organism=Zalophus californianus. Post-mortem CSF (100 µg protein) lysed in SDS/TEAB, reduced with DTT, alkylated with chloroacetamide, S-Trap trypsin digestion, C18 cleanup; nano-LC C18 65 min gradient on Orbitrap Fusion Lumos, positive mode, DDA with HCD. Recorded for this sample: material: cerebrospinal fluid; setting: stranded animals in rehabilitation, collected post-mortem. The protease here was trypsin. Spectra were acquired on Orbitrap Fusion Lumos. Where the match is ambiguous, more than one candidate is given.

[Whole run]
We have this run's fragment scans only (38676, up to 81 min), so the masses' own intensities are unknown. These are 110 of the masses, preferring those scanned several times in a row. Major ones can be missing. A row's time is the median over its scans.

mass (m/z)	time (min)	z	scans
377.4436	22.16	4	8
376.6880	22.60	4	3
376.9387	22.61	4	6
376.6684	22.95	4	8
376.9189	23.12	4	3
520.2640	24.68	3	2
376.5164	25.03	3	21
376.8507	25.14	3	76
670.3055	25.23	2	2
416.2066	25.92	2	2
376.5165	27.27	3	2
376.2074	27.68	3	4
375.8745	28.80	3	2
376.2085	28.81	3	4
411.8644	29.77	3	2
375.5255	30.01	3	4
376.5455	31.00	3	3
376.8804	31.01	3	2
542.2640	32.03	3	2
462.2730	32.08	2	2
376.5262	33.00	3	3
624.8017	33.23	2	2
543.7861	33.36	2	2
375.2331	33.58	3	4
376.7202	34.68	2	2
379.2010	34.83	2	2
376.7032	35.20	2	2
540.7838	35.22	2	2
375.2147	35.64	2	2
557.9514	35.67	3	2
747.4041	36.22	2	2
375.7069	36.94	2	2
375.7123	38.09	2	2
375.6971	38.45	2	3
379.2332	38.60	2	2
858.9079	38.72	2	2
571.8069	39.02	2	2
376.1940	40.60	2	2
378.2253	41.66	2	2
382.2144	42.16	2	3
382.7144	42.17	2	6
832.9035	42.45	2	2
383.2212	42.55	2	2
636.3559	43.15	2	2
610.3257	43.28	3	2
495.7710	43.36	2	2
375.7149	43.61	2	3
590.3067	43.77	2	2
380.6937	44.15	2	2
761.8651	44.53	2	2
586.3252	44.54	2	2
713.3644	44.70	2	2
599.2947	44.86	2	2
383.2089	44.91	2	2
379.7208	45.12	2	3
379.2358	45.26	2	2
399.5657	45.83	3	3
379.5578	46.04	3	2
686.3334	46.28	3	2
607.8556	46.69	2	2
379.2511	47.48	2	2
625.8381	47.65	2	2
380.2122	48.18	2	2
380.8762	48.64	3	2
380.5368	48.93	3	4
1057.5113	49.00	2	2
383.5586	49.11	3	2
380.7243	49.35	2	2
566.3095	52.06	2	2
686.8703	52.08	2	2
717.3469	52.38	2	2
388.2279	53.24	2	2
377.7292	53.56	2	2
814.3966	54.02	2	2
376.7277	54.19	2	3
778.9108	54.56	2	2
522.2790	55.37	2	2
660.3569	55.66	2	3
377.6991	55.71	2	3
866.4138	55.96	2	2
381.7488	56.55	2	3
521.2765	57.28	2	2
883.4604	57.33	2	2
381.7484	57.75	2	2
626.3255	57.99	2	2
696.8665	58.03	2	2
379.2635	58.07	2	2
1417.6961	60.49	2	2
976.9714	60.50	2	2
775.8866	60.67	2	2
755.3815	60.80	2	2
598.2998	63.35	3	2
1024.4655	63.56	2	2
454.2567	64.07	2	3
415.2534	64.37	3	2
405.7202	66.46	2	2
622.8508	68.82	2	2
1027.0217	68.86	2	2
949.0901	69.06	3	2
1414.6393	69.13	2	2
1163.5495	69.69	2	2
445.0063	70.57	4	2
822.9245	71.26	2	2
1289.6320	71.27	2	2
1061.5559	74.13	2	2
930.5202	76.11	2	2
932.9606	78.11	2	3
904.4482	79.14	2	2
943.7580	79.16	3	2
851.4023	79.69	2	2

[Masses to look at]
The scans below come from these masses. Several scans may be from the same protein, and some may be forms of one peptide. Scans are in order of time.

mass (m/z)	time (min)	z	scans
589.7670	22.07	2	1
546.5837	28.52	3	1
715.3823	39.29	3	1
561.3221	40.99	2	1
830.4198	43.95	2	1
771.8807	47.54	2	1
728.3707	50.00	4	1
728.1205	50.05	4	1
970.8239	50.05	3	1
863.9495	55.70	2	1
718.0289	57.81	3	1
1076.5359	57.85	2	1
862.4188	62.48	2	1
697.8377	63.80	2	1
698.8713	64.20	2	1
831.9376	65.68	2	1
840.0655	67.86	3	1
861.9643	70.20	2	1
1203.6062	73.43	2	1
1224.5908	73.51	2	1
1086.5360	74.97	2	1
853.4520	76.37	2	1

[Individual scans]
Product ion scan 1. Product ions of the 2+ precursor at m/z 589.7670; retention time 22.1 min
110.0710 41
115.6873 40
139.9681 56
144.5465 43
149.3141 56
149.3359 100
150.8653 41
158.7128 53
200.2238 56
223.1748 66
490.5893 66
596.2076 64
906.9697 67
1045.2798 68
Putative peptide: HPDMDEAVHK [low, 60%]
Peaks accounted for: 110.07 (Imm-H); 596.21 (b5)

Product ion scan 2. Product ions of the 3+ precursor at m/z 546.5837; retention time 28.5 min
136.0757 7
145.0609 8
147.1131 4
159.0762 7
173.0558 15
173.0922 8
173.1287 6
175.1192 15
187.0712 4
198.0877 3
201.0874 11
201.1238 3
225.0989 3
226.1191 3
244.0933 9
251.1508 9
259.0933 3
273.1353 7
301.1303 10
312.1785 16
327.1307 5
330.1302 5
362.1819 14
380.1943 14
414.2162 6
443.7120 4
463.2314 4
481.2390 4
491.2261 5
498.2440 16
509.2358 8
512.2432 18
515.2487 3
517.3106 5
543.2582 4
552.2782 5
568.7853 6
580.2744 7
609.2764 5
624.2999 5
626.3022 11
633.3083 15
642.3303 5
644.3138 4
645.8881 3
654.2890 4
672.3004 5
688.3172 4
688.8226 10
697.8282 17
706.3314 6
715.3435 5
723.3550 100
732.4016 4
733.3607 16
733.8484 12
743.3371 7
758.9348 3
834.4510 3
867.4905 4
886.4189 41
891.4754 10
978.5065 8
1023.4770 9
Putative peptide: GDAEELHYPQGEHR [very high, 99%]
Peaks accounted for: 136.08 (Imm-Y); 145.06 (a2); 159.08 (internal DA-28); 173.06 (b2); 173.09 (internal AE-28); 175.12 (y1); 187.07 (internal DA); 201.09 (internal AE); 226.12 (internal PQ); 244.09 (b3); 251.15 (internal LH); 259.09 (internal EE); 273.14 (internal HY-28); 301.13 (internal HY); 312.18 (y2); 330.13 (internal AEE); 362.18 (y6^2+); 380.19 (internal ELH); 414.22 (internal LHY); 443.71 (y7^2+); 498.24 (y4); 509.24 (internal EELH); 512.24 (y8^2+); 543.26 (internal ELHY); 568.79 (y9^2+); 609.28 (y5-17); 624.30 (y10-18^2+); 626.30 (y5); 633.31 (y10^2+); 688.82 (y11-18^2+); 697.83 (y11^2+); 706.33 (y6-17); 723.36 (y6); 886.42 (y7); 1023.48 (y8)

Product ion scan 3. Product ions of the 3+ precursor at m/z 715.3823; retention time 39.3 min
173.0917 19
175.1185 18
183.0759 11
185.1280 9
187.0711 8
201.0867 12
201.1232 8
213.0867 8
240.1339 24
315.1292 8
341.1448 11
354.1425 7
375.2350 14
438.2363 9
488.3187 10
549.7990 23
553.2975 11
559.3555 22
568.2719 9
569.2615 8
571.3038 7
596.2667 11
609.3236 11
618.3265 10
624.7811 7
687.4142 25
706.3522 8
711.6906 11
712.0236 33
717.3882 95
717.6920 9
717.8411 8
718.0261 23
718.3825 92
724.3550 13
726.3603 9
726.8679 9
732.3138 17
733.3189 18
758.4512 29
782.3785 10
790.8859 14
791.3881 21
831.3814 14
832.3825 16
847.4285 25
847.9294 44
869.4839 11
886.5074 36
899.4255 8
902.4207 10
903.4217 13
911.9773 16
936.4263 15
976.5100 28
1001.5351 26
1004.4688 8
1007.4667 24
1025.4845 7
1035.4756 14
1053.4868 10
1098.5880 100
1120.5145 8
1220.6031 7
Putative peptide: unknown

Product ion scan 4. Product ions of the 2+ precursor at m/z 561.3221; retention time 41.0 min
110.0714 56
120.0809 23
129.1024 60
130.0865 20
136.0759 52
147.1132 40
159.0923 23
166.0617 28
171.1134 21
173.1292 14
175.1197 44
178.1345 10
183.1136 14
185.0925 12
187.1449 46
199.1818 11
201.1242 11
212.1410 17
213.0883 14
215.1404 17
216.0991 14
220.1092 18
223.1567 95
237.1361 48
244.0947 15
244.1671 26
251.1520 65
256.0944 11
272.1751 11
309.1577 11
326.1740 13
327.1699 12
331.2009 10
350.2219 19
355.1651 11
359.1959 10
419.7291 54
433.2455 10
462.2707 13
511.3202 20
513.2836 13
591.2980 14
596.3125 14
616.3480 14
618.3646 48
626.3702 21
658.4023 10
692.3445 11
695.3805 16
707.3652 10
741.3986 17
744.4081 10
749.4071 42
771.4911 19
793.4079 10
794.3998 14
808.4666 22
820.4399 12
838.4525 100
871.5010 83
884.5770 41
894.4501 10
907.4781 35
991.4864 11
Putative peptide: IGIPDLHQTK [very high, 99%]
Peaks accounted for: 110.07 (Imm-H); 129.10 (y1-18); 130.09 (y1-17); 147.11 (y1); 171.11 (b2); 326.17 (internal IPD); 359.20 (y3-17); 419.73 (y7^2+); 513.28 (y4); 591.30 (internal PDLHQ); 626.37 (y5); 692.34 (internal PDLHQT); 741.40 (y6); 820.44 (y7-18); 838.45 (y7)

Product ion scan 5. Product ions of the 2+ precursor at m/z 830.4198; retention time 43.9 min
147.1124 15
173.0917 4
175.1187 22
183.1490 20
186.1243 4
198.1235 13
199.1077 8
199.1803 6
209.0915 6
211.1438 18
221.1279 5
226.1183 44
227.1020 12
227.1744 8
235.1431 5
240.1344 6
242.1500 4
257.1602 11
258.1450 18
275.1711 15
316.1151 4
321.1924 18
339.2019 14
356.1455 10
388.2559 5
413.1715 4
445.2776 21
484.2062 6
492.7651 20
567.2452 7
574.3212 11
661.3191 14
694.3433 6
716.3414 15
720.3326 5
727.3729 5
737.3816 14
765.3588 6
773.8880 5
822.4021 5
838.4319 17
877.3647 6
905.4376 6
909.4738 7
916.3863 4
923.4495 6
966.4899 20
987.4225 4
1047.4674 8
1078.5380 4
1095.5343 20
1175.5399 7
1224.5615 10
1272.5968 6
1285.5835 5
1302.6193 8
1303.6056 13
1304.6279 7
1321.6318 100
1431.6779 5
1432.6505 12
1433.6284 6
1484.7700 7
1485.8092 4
Putative peptide: IPQPEEGATYEGIQK [high, 90%]; alternatively LPQPEEGATYEGIQK [very low, 5%]
Peaks accounted for (top candidate): 147.11 (y1); 173.09 (internal AT); 183.15 (a2); 198.12 (internal PQ-28); 199.11 (internal PE-28); 209.09 (internal PE-18); 211.14 (b2); 226.12 (internal PQ); 227.10 (internal PE); 242.15 (internal IQ); 257.16 (y2-18); 258.15 (y2-17); 275.17 (y2); 316.12 (internal EEG); 321.19 (b3-18); 339.20 (b3); 356.15 (internal PEE); 388.26 (y3); 445.28 (y4); 484.21 (internal QPEE); 574.32 (y5); 661.32 (y12^2+); 694.34 (b6); 716.34 (y13-18^2+); 737.38 (y6); 765.36 (y14-17^2+); 822.40 (b8); 838.43 (y7); 905.44 (b9-18); 909.47 (y8); 923.45 (b9); 966.49 (y9); 1095.53 (y10); 1303.61 (y12-18); 1321.63 (y12); 1431.68 (y13-18); 1432.65 (y13-17)

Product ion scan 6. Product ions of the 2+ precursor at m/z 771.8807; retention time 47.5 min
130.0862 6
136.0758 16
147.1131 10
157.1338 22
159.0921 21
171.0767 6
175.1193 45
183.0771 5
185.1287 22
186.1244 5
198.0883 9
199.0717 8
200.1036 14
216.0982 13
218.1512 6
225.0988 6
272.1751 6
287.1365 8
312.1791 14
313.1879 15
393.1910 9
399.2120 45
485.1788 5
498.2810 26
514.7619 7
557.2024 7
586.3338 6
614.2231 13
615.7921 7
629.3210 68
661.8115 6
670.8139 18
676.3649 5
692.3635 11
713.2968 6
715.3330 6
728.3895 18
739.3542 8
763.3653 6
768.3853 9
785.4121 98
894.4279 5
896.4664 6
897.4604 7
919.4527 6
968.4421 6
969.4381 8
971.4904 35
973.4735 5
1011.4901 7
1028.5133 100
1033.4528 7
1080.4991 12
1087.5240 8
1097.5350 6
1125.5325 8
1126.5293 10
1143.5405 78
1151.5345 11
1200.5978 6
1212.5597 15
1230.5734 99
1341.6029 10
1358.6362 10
Putative peptide: unassigned

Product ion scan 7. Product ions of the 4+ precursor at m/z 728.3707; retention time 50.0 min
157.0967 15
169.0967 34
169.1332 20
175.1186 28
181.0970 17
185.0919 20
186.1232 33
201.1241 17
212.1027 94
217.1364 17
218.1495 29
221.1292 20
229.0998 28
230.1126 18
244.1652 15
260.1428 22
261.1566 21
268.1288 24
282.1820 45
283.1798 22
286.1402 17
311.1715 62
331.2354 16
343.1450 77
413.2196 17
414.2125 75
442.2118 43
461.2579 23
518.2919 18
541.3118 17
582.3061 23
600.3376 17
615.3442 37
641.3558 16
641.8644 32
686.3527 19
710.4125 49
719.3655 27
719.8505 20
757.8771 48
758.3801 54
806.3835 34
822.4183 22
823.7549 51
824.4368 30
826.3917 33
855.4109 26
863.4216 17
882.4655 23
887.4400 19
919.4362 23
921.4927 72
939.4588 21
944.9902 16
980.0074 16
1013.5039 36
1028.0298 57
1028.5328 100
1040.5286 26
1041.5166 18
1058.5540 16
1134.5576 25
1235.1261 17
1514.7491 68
Putative peptide: MPNVPSTQPAIMKPTEEHPTYTQIAK as its M+1 isotope [high, 90%]
Peaks accounted for: 201.12 (y2-17); 218.15 (y2); 229.10 (b2); 268.13 (internal PST-18); 282.18 (internal PAI); 286.14 (internal PST); 311.17 (internal PNV); 331.24 (y3); 343.15 (b3); 413.22 (internal PAIM); 442.21 (b4); 461.26 (y8^2+); 541.31 (internal PAIMK); 757.88 (y13^2+); 758.38 (y13^2+ isotope); 824.44 (y7); 855.41 (b8); 887.44 (y15^2+); 921.49 (y8); 1028.03 (y18^2+); 1028.53 (y18^2+ isotope); 1041.52 (y9-17); 1058.55 (y9); 1514.75 (y13)

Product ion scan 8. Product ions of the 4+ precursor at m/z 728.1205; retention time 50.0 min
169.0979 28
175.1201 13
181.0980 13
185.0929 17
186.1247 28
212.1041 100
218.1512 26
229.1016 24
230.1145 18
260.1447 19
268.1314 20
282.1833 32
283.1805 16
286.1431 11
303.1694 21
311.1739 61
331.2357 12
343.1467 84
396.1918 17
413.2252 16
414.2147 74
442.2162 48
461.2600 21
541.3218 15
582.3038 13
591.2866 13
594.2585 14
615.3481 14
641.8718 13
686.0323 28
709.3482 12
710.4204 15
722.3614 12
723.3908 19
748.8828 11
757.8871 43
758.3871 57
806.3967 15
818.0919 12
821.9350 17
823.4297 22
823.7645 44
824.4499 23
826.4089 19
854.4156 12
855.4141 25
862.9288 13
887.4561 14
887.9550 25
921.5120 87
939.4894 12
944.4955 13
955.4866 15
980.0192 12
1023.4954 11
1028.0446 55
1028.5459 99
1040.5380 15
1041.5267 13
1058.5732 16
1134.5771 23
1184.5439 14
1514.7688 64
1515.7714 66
Putative peptide: MPNVPSTQPAIMKPTEEHPTYTQIAK [very high, 99%]
Peaks accounted for: 218.15 (y2); 229.10 (b2); 268.13 (internal PST-18); 282.18 (internal PAI); 286.14 (internal PST); 311.17 (internal PNV); 331.24 (y3); 343.15 (b3); 413.23 (internal PAIM); 442.22 (b4); 461.26 (y8^2+); 541.32 (internal PAIMK); 591.29 (internal PTYTQ); 594.26 (internal PTEEH); 709.35 (y12^2+); 748.88 (y13-18^2+); 757.89 (y13^2+); 758.39 (y13^2+ isotope); 821.94 (y14^2+); 823.43 (y22^3+); 823.76 (y22^3+ isotope); 824.45 (y7); 855.41 (b8); 887.46 (y15^2+); 887.96 (y15^2+ isotope); 921.51 (y8); 1023.50 (b10); 1028.04 (y18^2+); 1028.55 (y18^2+ isotope); 1058.57 (y9); 1514.77 (y13); 1515.77 (y13 isotope)

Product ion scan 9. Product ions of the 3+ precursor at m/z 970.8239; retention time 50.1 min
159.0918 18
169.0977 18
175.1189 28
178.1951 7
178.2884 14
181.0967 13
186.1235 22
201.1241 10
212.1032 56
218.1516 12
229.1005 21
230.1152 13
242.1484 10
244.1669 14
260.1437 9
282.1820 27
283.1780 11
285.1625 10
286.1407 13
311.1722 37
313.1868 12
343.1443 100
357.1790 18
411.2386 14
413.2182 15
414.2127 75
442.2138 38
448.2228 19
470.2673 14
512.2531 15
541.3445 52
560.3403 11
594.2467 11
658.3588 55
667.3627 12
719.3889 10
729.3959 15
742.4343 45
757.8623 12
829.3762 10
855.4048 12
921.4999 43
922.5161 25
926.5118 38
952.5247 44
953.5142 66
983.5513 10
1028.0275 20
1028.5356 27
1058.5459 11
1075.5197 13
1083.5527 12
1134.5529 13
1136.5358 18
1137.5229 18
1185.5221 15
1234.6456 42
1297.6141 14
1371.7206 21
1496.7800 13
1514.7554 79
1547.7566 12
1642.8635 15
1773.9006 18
Putative peptide: MPNVPSTQPAIMKPTEEHPTYTQIAK as its M+1 isotope [high, 90%]
Peaks accounted for: 201.12 (y2-17); 218.15 (y2); 229.10 (b2); 282.18 (internal PAI); 286.14 (internal PST); 311.17 (internal PNV); 313.19 (internal QIA); 343.14 (b3); 442.21 (b4); 560.34 (y5); 855.40 (b8); 921.50 (y8); 1028.03 (y18^2+); 1028.54 (y18^2+ isotope); 1058.55 (y9); 1083.55 (y19-17^2+); 1234.65 (y22^2+); 1514.76 (y13); 1642.86 (y14); 1773.90 (y15)

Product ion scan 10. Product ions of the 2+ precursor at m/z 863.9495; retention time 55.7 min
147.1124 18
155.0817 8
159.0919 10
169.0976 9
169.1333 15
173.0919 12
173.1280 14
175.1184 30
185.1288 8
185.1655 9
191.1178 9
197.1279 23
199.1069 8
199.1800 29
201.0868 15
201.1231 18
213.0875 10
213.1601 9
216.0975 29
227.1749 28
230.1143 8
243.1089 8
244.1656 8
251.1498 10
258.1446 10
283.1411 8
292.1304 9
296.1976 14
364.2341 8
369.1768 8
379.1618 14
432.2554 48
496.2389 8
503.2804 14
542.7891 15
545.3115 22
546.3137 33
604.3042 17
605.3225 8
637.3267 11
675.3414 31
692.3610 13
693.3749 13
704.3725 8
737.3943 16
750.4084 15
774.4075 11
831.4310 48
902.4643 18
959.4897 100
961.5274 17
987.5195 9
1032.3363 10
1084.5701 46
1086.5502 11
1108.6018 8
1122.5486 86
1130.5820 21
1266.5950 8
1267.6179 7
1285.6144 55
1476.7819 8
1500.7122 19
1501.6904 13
Putative peptide: LLSQYYGAGVAGDSGLR [high, 90%]
Peaks accounted for: 173.13 (internal LS-28); 175.12 (y1); 199.18 (a2); 201.12 (internal LS); 216.10 (internal SQ); 227.17 (b2); 258.14 (internal SGL); 292.13 (internal QY); 296.20 (b3-18); 379.16 (internal SQY); 432.26 (y4); 604.30 (y6); 605.32 (b5); 675.34 (y7); 774.41 (y8); 831.43 (y9); 902.46 (y10); 959.49 (y11); 1122.55 (y12); 1285.61 (y13); 1500.71 (y15)

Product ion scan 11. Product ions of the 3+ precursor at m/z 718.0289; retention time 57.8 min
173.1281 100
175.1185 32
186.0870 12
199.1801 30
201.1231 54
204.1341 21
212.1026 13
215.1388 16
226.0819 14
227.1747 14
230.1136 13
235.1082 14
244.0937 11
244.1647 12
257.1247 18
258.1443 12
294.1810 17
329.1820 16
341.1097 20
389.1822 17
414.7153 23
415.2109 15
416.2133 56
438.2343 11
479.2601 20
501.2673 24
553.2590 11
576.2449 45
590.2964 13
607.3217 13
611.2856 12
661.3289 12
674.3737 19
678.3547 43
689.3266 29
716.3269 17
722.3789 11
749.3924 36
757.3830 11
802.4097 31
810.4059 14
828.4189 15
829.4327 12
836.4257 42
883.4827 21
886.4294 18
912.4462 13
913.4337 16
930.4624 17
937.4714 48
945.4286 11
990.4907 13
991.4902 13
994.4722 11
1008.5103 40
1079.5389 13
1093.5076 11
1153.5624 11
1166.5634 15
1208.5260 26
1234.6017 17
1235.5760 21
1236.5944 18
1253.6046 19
Putative peptide: TVQTAAANAASSAATSAAQNAFK [very high, 99%]
Peaks accounted for: 173.13 (a2); 186.09 (internal AN); 201.12 (b2); 212.10 (internal QT-18); 230.11 (internal QT); 257.12 (internal AAN); 294.18 (y2); 329.18 (b3); 479.26 (y4); 501.27 (b5); 590.30 (y5-17); 607.32 (y5); 661.33 (y6-17); 678.35 (y6); 749.39 (y7); 757.38 (b8); 810.41 (b9-18); 828.42 (b9); 836.43 (y8); 912.45 (y20^2+); 937.47 (y9); 990.49 (y10-18); 991.49 (y10-17); 1008.51 (y10); 1079.54 (y11); 1236.59 (y13-17); 1253.60 (y13)

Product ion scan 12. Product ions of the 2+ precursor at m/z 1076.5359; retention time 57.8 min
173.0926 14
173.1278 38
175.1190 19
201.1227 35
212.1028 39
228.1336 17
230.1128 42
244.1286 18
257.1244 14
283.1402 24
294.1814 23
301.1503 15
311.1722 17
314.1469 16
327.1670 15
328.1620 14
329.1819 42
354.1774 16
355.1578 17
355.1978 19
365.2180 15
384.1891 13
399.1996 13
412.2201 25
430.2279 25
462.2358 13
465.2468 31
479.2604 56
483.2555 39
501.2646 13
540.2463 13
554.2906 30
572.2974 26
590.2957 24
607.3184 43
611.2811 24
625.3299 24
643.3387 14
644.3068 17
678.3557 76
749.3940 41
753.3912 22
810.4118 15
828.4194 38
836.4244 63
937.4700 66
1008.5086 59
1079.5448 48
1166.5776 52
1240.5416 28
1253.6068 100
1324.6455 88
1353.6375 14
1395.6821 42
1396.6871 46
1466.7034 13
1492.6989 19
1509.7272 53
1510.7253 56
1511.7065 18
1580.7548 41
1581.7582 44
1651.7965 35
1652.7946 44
Same neutral mass as scan 11, at another charge and at about the same time. Recurring here: that scan's y5, y6, y7, y8, y9, y10, y11 and y13.
Putative peptide: TVQTAAANAASSAATSAAQNAFK [very high, 99%]
Peaks accounted for: 173.09 (internal TA); 173.13 (a2); 201.12 (b2); 212.10 (internal QT-18); 228.13 (internal VQ); 230.11 (internal QT); 244.13 (internal TAA); 257.12 (internal AAN); 283.14 (internal QTA-18); 294.18 (y2); 301.15 (internal QTA); 311.17 (b3-18); 314.15 (internal AQN); 328.16 (internal AAAN); 329.18 (b3); 365.22 (y3); 412.22 (b4-18); 430.23 (b4); 462.24 (y4-17); 479.26 (y4); 483.26 (b5-18); 501.26 (b5); 554.29 (b6-18); 572.30 (b6); 590.30 (y5-17); 607.32 (y5); 625.33 (b7-18); 643.34 (b7); 678.36 (y6); 749.39 (y7); 810.41 (b9-18); 828.42 (b9); 836.42 (y8); 937.47 (y9); 1008.51 (y10); 1079.54 (y11); 1166.58 (y12); 1253.61 (y13); 1324.65 (y14); 1395.68 (y15); 1396.69 (y15 isotope); 1492.70 (y16-17); 1509.73 (y16); 1510.73 (y16 isotope); 1580.75 (y17); 1581.76 (y17 isotope); 1651.80 (y18); 1652.79 (y18 isotope)

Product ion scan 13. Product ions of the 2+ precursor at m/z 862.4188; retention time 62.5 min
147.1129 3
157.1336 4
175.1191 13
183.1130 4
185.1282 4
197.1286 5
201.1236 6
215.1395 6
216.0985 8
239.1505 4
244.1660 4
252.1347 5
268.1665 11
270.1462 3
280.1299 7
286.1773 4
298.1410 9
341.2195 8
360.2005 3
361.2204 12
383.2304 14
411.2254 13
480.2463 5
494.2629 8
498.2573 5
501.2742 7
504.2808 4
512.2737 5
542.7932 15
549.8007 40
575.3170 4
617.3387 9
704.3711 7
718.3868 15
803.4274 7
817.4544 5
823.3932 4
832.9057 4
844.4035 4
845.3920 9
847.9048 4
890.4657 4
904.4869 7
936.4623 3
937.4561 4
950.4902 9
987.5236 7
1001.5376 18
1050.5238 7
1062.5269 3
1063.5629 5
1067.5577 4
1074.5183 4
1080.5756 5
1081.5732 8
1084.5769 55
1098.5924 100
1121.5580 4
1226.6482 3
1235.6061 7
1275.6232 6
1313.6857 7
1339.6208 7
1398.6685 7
Putative peptide: GMSQEQLFEVATNAAK [moderate, 75%]; alternatively SLM[Oxidation]TPSGESRASSIER [very low, 5%]
Peaks accounted for (top candidate): 147.11 (y1); 201.12 (y2-17); 504.28 (y5); 575.32 (y6); 803.43 (y8); 950.49 (y9); 1063.56 (y10)

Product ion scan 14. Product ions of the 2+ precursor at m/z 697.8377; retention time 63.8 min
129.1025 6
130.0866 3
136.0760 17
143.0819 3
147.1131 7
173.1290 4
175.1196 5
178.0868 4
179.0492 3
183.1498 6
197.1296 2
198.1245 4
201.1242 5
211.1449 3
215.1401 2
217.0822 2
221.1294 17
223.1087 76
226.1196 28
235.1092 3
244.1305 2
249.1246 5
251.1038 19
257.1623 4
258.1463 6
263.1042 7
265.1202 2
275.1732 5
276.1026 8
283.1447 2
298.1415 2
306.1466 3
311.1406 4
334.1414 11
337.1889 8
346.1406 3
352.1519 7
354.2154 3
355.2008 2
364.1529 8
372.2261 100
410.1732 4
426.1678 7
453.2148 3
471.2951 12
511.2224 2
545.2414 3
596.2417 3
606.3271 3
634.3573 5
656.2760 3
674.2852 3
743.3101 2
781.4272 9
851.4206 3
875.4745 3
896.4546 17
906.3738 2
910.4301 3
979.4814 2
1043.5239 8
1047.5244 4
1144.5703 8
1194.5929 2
Putative peptide: SYTFDFYVPQK [very high, 99%]
Peaks accounted for: 129.10 (y1-18); 130.09 (y1-17); 136.08 (Imm-Y); 147.11 (y1); 197.13 (internal VP); 198.12 (internal PQ-28); 221.13 (internal TF-28); 223.11 (a2); 226.12 (internal PQ); 235.11 (internal FD-28); 249.12 (internal TF); 251.10 (b2); 257.16 (y2-18); 258.15 (y2-17); 263.10 (internal FD); 265.12 (internal YT); 275.17 (y2); 283.14 (internal FY-28); 311.14 (internal FY); 334.14 (b3-18); 346.14 (internal TFD-18); 352.15 (b3); 354.22 (y3-18); 355.20 (y3-17); 364.15 (internal TFD); 372.23 (y3); 410.17 (internal FDF); 426.17 (internal DFY); 471.30 (y4); 511.22 (internal TFDF); 596.24 (b5-18); 634.36 (y5); 743.31 (b6-18); 781.43 (y6); 896.45 (y7); 906.37 (b7-18); 1043.52 (y8); 1144.57 (y9)

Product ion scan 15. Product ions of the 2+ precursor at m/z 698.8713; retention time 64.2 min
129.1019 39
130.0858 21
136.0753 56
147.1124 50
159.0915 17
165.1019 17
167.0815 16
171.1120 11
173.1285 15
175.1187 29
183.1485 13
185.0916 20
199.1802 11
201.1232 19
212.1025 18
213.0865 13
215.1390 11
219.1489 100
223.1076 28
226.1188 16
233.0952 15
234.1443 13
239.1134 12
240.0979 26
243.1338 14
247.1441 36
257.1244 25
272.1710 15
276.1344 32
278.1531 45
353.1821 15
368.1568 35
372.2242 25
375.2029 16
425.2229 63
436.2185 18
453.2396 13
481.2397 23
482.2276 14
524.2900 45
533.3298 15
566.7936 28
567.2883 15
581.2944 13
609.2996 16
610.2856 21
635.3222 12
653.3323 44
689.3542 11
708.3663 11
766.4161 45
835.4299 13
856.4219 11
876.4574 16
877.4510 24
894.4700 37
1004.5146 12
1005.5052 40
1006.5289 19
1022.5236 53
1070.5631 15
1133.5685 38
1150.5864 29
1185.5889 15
Putative peptide: VFQQQLEVFMK [very high, 99%]
Peaks accounted for: 129.10 (y1-18); 130.09 (y1-17); 147.11 (y1); 215.14 (internal LE-28); 219.15 (a2); 243.13 (internal LE); 247.14 (b2); 257.12 (internal QQ); 276.13 (internal FQ); 278.15 (y2); 375.20 (b3); 425.22 (y3); 524.29 (y4); 566.79 (y9-18^2+); 567.29 (y9-17^2+); 635.32 (y5-18); 653.33 (y5); 766.42 (y6); 856.42 (b7-17); 876.46 (y7-18); 877.45 (y7-17); 894.47 (y7); 1004.51 (y8-18); 1005.51 (y8-17); 1022.52 (y8); 1133.57 (y9-17); 1150.59 (y9)

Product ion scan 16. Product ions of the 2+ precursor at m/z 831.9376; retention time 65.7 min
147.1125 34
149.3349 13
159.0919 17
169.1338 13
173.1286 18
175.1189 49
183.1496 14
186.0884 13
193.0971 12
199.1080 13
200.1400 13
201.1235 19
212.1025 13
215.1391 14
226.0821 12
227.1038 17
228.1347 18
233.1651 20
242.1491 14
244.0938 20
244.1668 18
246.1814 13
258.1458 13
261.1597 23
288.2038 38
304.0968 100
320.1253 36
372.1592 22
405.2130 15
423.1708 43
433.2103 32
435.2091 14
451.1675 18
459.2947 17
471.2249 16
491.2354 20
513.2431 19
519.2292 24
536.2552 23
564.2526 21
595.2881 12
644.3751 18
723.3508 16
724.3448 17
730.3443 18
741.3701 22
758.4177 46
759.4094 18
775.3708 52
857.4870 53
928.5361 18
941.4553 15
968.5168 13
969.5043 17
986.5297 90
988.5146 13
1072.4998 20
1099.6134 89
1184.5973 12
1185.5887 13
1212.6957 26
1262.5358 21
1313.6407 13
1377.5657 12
Putative peptide: MGDFLIEVNGQNVVK [high, 90%]
Peaks accounted for: 147.11 (y1); 246.18 (y2); 304.10 (b3); 320.13 (internal GDF); 423.17 (a4); 433.21 (internal GDFL); 451.17 (b4); 459.29 (y4); 536.26 (a5); 564.25 (b5); 644.38 (y6); 758.42 (y7); 857.49 (y8); 968.52 (y9-18); 969.50 (y9-17); 986.53 (y9); 1099.61 (y10); 1212.70 (y11)

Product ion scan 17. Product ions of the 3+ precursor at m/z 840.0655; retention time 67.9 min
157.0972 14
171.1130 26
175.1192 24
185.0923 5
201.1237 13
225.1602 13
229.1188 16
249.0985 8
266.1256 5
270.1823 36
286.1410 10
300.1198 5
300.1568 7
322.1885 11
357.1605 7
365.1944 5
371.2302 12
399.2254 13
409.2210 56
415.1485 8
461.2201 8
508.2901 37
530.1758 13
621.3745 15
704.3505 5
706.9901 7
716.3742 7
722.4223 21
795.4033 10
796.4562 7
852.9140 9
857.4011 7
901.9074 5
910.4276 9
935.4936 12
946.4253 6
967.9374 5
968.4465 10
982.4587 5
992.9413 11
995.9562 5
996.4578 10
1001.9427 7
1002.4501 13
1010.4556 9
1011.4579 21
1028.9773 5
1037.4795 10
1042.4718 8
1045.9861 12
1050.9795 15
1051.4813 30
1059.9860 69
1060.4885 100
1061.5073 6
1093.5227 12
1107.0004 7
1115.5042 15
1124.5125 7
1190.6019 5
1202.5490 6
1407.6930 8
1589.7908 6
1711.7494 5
Putative peptide: unassigned

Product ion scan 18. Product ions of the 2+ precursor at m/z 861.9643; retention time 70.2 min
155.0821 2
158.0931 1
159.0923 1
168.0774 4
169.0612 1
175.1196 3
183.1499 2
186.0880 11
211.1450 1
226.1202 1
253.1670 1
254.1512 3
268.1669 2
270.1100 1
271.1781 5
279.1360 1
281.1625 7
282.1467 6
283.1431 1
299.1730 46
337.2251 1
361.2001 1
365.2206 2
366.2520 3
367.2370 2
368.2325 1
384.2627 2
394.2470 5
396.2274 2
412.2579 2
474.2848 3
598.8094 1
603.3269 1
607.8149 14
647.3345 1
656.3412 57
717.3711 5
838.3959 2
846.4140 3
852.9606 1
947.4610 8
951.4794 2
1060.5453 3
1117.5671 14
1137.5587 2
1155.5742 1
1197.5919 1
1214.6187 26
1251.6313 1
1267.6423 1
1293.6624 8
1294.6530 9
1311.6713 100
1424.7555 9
Putative peptide: QGIIPPGLTENELWR [very high, 99%]
Peaks accounted for: 155.08 (internal PG); 158.09 (a2); 159.09 (Imm-W); 168.08 (b2-18); 169.06 (b2-17); 175.12 (y1); 183.15 (internal IP-28); 186.09 (b2); 211.15 (internal IP); 268.17 (internal PGL); 271.18 (a3); 281.16 (b3-18); 282.15 (b3-17); 299.17 (b3); 361.20 (y2); 365.22 (internal IPPG); 384.26 (a4); 394.25 (b4-18); 412.26 (b4); 474.28 (y3); 598.81 (y10-18^2+); 603.33 (y4); 607.81 (y10^2+); 647.33 (y11-18^2+); 656.34 (y11^2+); 717.37 (y5); 846.41 (y6); 852.96 (precursor-18^2+); 947.46 (y7); 1060.55 (y8); 1117.57 (y9); 1197.59 (y10-17); 1214.62 (y10); 1293.66 (y11-18); 1294.65 (y11-17); 1311.67 (y11); 1424.76 (y12)

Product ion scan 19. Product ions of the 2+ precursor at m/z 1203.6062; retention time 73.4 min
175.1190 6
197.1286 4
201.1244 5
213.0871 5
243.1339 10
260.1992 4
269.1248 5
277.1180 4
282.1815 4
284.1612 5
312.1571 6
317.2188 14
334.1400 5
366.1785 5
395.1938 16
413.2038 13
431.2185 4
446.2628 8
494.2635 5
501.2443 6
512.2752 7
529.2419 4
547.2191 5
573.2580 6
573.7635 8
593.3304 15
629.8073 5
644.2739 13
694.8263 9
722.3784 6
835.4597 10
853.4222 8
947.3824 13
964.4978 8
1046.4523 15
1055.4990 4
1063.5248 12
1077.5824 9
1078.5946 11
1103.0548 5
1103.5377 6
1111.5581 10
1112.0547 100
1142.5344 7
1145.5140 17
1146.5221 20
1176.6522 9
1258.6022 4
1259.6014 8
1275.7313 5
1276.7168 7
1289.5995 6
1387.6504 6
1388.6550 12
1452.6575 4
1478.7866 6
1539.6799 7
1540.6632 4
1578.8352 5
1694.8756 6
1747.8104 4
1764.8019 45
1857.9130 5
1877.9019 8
Putative peptide: IAPPGNYDTSDVVLELEFEGIK [very high, 99%]
Peaks accounted for: 260.20 (y2); 282.18 (b3); 317.22 (y3); 446.26 (y4); 593.33 (y5); 722.38 (y6); 835.46 (y7); 964.50 (y8); 1077.58 (y9); 1078.59 (y9 isotope); 1103.05 (y20-17^2+); 1111.56 (y20^2+); 1176.65 (y10); 1275.73 (y11); 1578.84 (y14)

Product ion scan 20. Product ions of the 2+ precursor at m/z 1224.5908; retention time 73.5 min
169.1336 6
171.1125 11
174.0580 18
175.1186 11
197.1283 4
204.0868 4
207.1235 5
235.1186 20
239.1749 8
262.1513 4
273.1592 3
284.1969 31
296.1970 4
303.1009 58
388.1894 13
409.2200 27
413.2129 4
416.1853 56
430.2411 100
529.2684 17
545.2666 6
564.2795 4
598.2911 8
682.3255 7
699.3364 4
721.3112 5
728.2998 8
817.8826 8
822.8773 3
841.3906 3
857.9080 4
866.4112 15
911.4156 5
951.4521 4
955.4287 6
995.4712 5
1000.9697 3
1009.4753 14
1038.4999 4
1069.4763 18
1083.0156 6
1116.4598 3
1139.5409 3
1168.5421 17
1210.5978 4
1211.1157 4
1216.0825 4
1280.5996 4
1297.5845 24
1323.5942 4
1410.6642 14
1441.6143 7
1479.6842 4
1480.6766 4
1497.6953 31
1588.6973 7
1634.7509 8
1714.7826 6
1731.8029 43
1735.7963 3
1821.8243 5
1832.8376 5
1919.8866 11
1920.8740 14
Putative peptide: none found

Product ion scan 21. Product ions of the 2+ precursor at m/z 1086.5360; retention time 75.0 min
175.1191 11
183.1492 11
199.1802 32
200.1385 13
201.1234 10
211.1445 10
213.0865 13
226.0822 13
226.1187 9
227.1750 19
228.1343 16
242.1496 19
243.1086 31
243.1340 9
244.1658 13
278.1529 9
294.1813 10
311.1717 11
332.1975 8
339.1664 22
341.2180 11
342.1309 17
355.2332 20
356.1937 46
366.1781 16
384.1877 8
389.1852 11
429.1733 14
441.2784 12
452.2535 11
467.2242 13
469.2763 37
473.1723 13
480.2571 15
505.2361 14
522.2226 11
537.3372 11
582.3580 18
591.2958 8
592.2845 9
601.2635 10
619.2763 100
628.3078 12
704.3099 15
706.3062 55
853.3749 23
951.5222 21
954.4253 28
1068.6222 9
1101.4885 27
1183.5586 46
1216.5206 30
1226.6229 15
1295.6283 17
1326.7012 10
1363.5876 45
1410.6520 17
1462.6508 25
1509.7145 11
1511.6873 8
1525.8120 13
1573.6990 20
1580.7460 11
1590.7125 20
Putative peptide: ILQNIQVFDFTFSPDEMK [high, 90%]
Peaks accounted for: 199.18 (a2); 200.14 (internal NI-28); 213.09 (internal PD); 227.18 (b2); 228.13 (internal NI); 242.15 (internal LQ); 243.11 (internal QN); 278.15 (y2); 341.22 (internal IQV); 342.13 (internal PDE); 355.23 (b3); 356.19 (internal LQN); 389.19 (y3-18); 441.28 (a4); 452.25 (b4-17); 469.28 (b4); 473.17 (internal PDEM); 522.22 (y4); 582.36 (b5); 601.26 (y5-18); 619.28 (y5); 706.31 (y6); 853.37 (y7); 954.43 (y8); 1101.49 (y9); 1216.52 (y10); 1363.59 (y11); 1462.65 (y12); 1573.70 (y13-17); 1590.71 (y13)

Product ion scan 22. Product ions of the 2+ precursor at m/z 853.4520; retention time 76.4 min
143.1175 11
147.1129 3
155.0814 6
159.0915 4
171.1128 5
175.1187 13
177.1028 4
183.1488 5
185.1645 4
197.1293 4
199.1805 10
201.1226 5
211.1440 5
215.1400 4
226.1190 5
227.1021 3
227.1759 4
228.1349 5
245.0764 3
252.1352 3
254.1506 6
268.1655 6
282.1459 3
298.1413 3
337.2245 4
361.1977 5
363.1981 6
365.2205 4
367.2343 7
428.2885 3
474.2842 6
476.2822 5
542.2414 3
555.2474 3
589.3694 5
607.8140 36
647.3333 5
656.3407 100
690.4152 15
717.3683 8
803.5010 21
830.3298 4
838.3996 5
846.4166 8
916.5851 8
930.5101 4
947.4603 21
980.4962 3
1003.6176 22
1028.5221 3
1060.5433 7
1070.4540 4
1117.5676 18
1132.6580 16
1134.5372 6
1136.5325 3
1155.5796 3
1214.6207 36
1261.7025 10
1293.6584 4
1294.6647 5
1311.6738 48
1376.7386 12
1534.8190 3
Relative to scan 18, this peptide measures about 17.02 Da lighter. Recurring here: scan 18's y6, y7, y8, y9, y10, y10^2+, y11 and y11^2+. Shifted by that mass: that scan's b3 to 282.15.
Putative peptide: [Gln->pyro-Glu]-QGIIPPGLTENELWR [very high, 99%]
Peaks accounted for: 155.08 (internal PG); 159.09 (Imm-W); 175.12 (y1); 183.15 (internal IP-28); 197.13 (internal LT-18); 199.18 (internal II-28); 211.14 (internal IP); 215.14 (internal LT); 227.18 (internal II); 252.14 (internal PPG); 254.15 (a3); 268.17 (internal PGL); 282.15 (b3); 361.20 (y2); 365.22 (internal IPPG); 474.28 (y3); 607.81 (y10^2+); 647.33 (y11-18^2+); 656.34 (y11^2+); 717.37 (y5); 846.42 (y6); 947.46 (y7); 1060.54 (y8); 1117.57 (y9); 1214.62 (y10); 1293.66 (y11-18); 1294.66 (y11-18 isotope); 1311.67 (y11)
Probable second peptide in the scan: GLGTDEESILTLLTSR (2+), giving 171.11 (b2); 228.13 (b3); 363.20 (y3); 476.28 (y4); 589.37 (y5); 690.42 (y6); 803.50 (y7); 916.59 (y8); 1003.62 (y9); 1132.66 (y10); 1261.70 (y11); 1376.74 (y12)

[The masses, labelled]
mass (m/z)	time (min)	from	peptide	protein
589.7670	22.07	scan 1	HPDMDEAVHK (uncertain)	SHANK1, if the peptide is right
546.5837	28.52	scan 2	GDAEELHYPQGEHR	RCN2
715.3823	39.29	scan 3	unknown	-
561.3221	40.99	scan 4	IGIPDLHQTK	SHANK1
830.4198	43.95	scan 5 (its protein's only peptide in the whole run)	IPQPEEGATYEGIQK	ALDH1L2 (rests on one peptide)
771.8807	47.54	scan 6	unknown	-
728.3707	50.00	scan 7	MPNVPSTQPAIMKPTEEHPTYTQIAK as its M+1 isotope	SCAMP1
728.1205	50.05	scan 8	MPNVPSTQPAIMKPTEEHPTYTQIAK	SCAMP1
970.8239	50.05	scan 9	MPNVPSTQPAIMKPTEEHPTYTQIAK as its M+1 isotope	SCAMP1
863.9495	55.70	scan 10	LLSQYYGAGVAGDSGLR	PGLYRP2
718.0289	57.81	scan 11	TVQTAAANAASSAATSAAQNAFK	SCAMP1
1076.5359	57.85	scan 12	TVQTAAANAASSAATSAAQNAFK	SCAMP1
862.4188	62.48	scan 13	GMSQEQLFEVATNAAK (uncertain)	PGLYRP2, if the peptide is right
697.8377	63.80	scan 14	SYTFDFYVPQK	OAF
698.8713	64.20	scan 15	VFQQQLEVFMK	BHMT
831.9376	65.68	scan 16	MGDFLIEVNGQNVVK	SHANK1
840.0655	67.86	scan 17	unknown	-
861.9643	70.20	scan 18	QGIIPPGLTENELWR	SFXN1
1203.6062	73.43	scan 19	IAPPGNYDTSDVVLELEFEGIK	ATP6V1A
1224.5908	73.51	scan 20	unknown	-
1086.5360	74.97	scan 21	ILQNIQVFDFTFSPDEMK	AKR1A1
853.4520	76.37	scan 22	[Gln->pyro-Glu]-QGIIPPGLTENELWR	SFXN1

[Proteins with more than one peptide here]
- Scans 4 and 16: 2 peptides of SH3 and multiple ankyrin repeat domains protein 1 (SHANK1, A0A6J2EXS4). These scans cover residues 77-86 and 719-733 of its 2174 residues. Scan 1 may belong here too.
- Scans 7, 8, 9, 11 and 12: 2 peptides of Secretory carrier-associated membrane protein (SCAMP1, A0A6J2E4J1). These scans cover residues 53-78 and 312-334 of its 338 residues.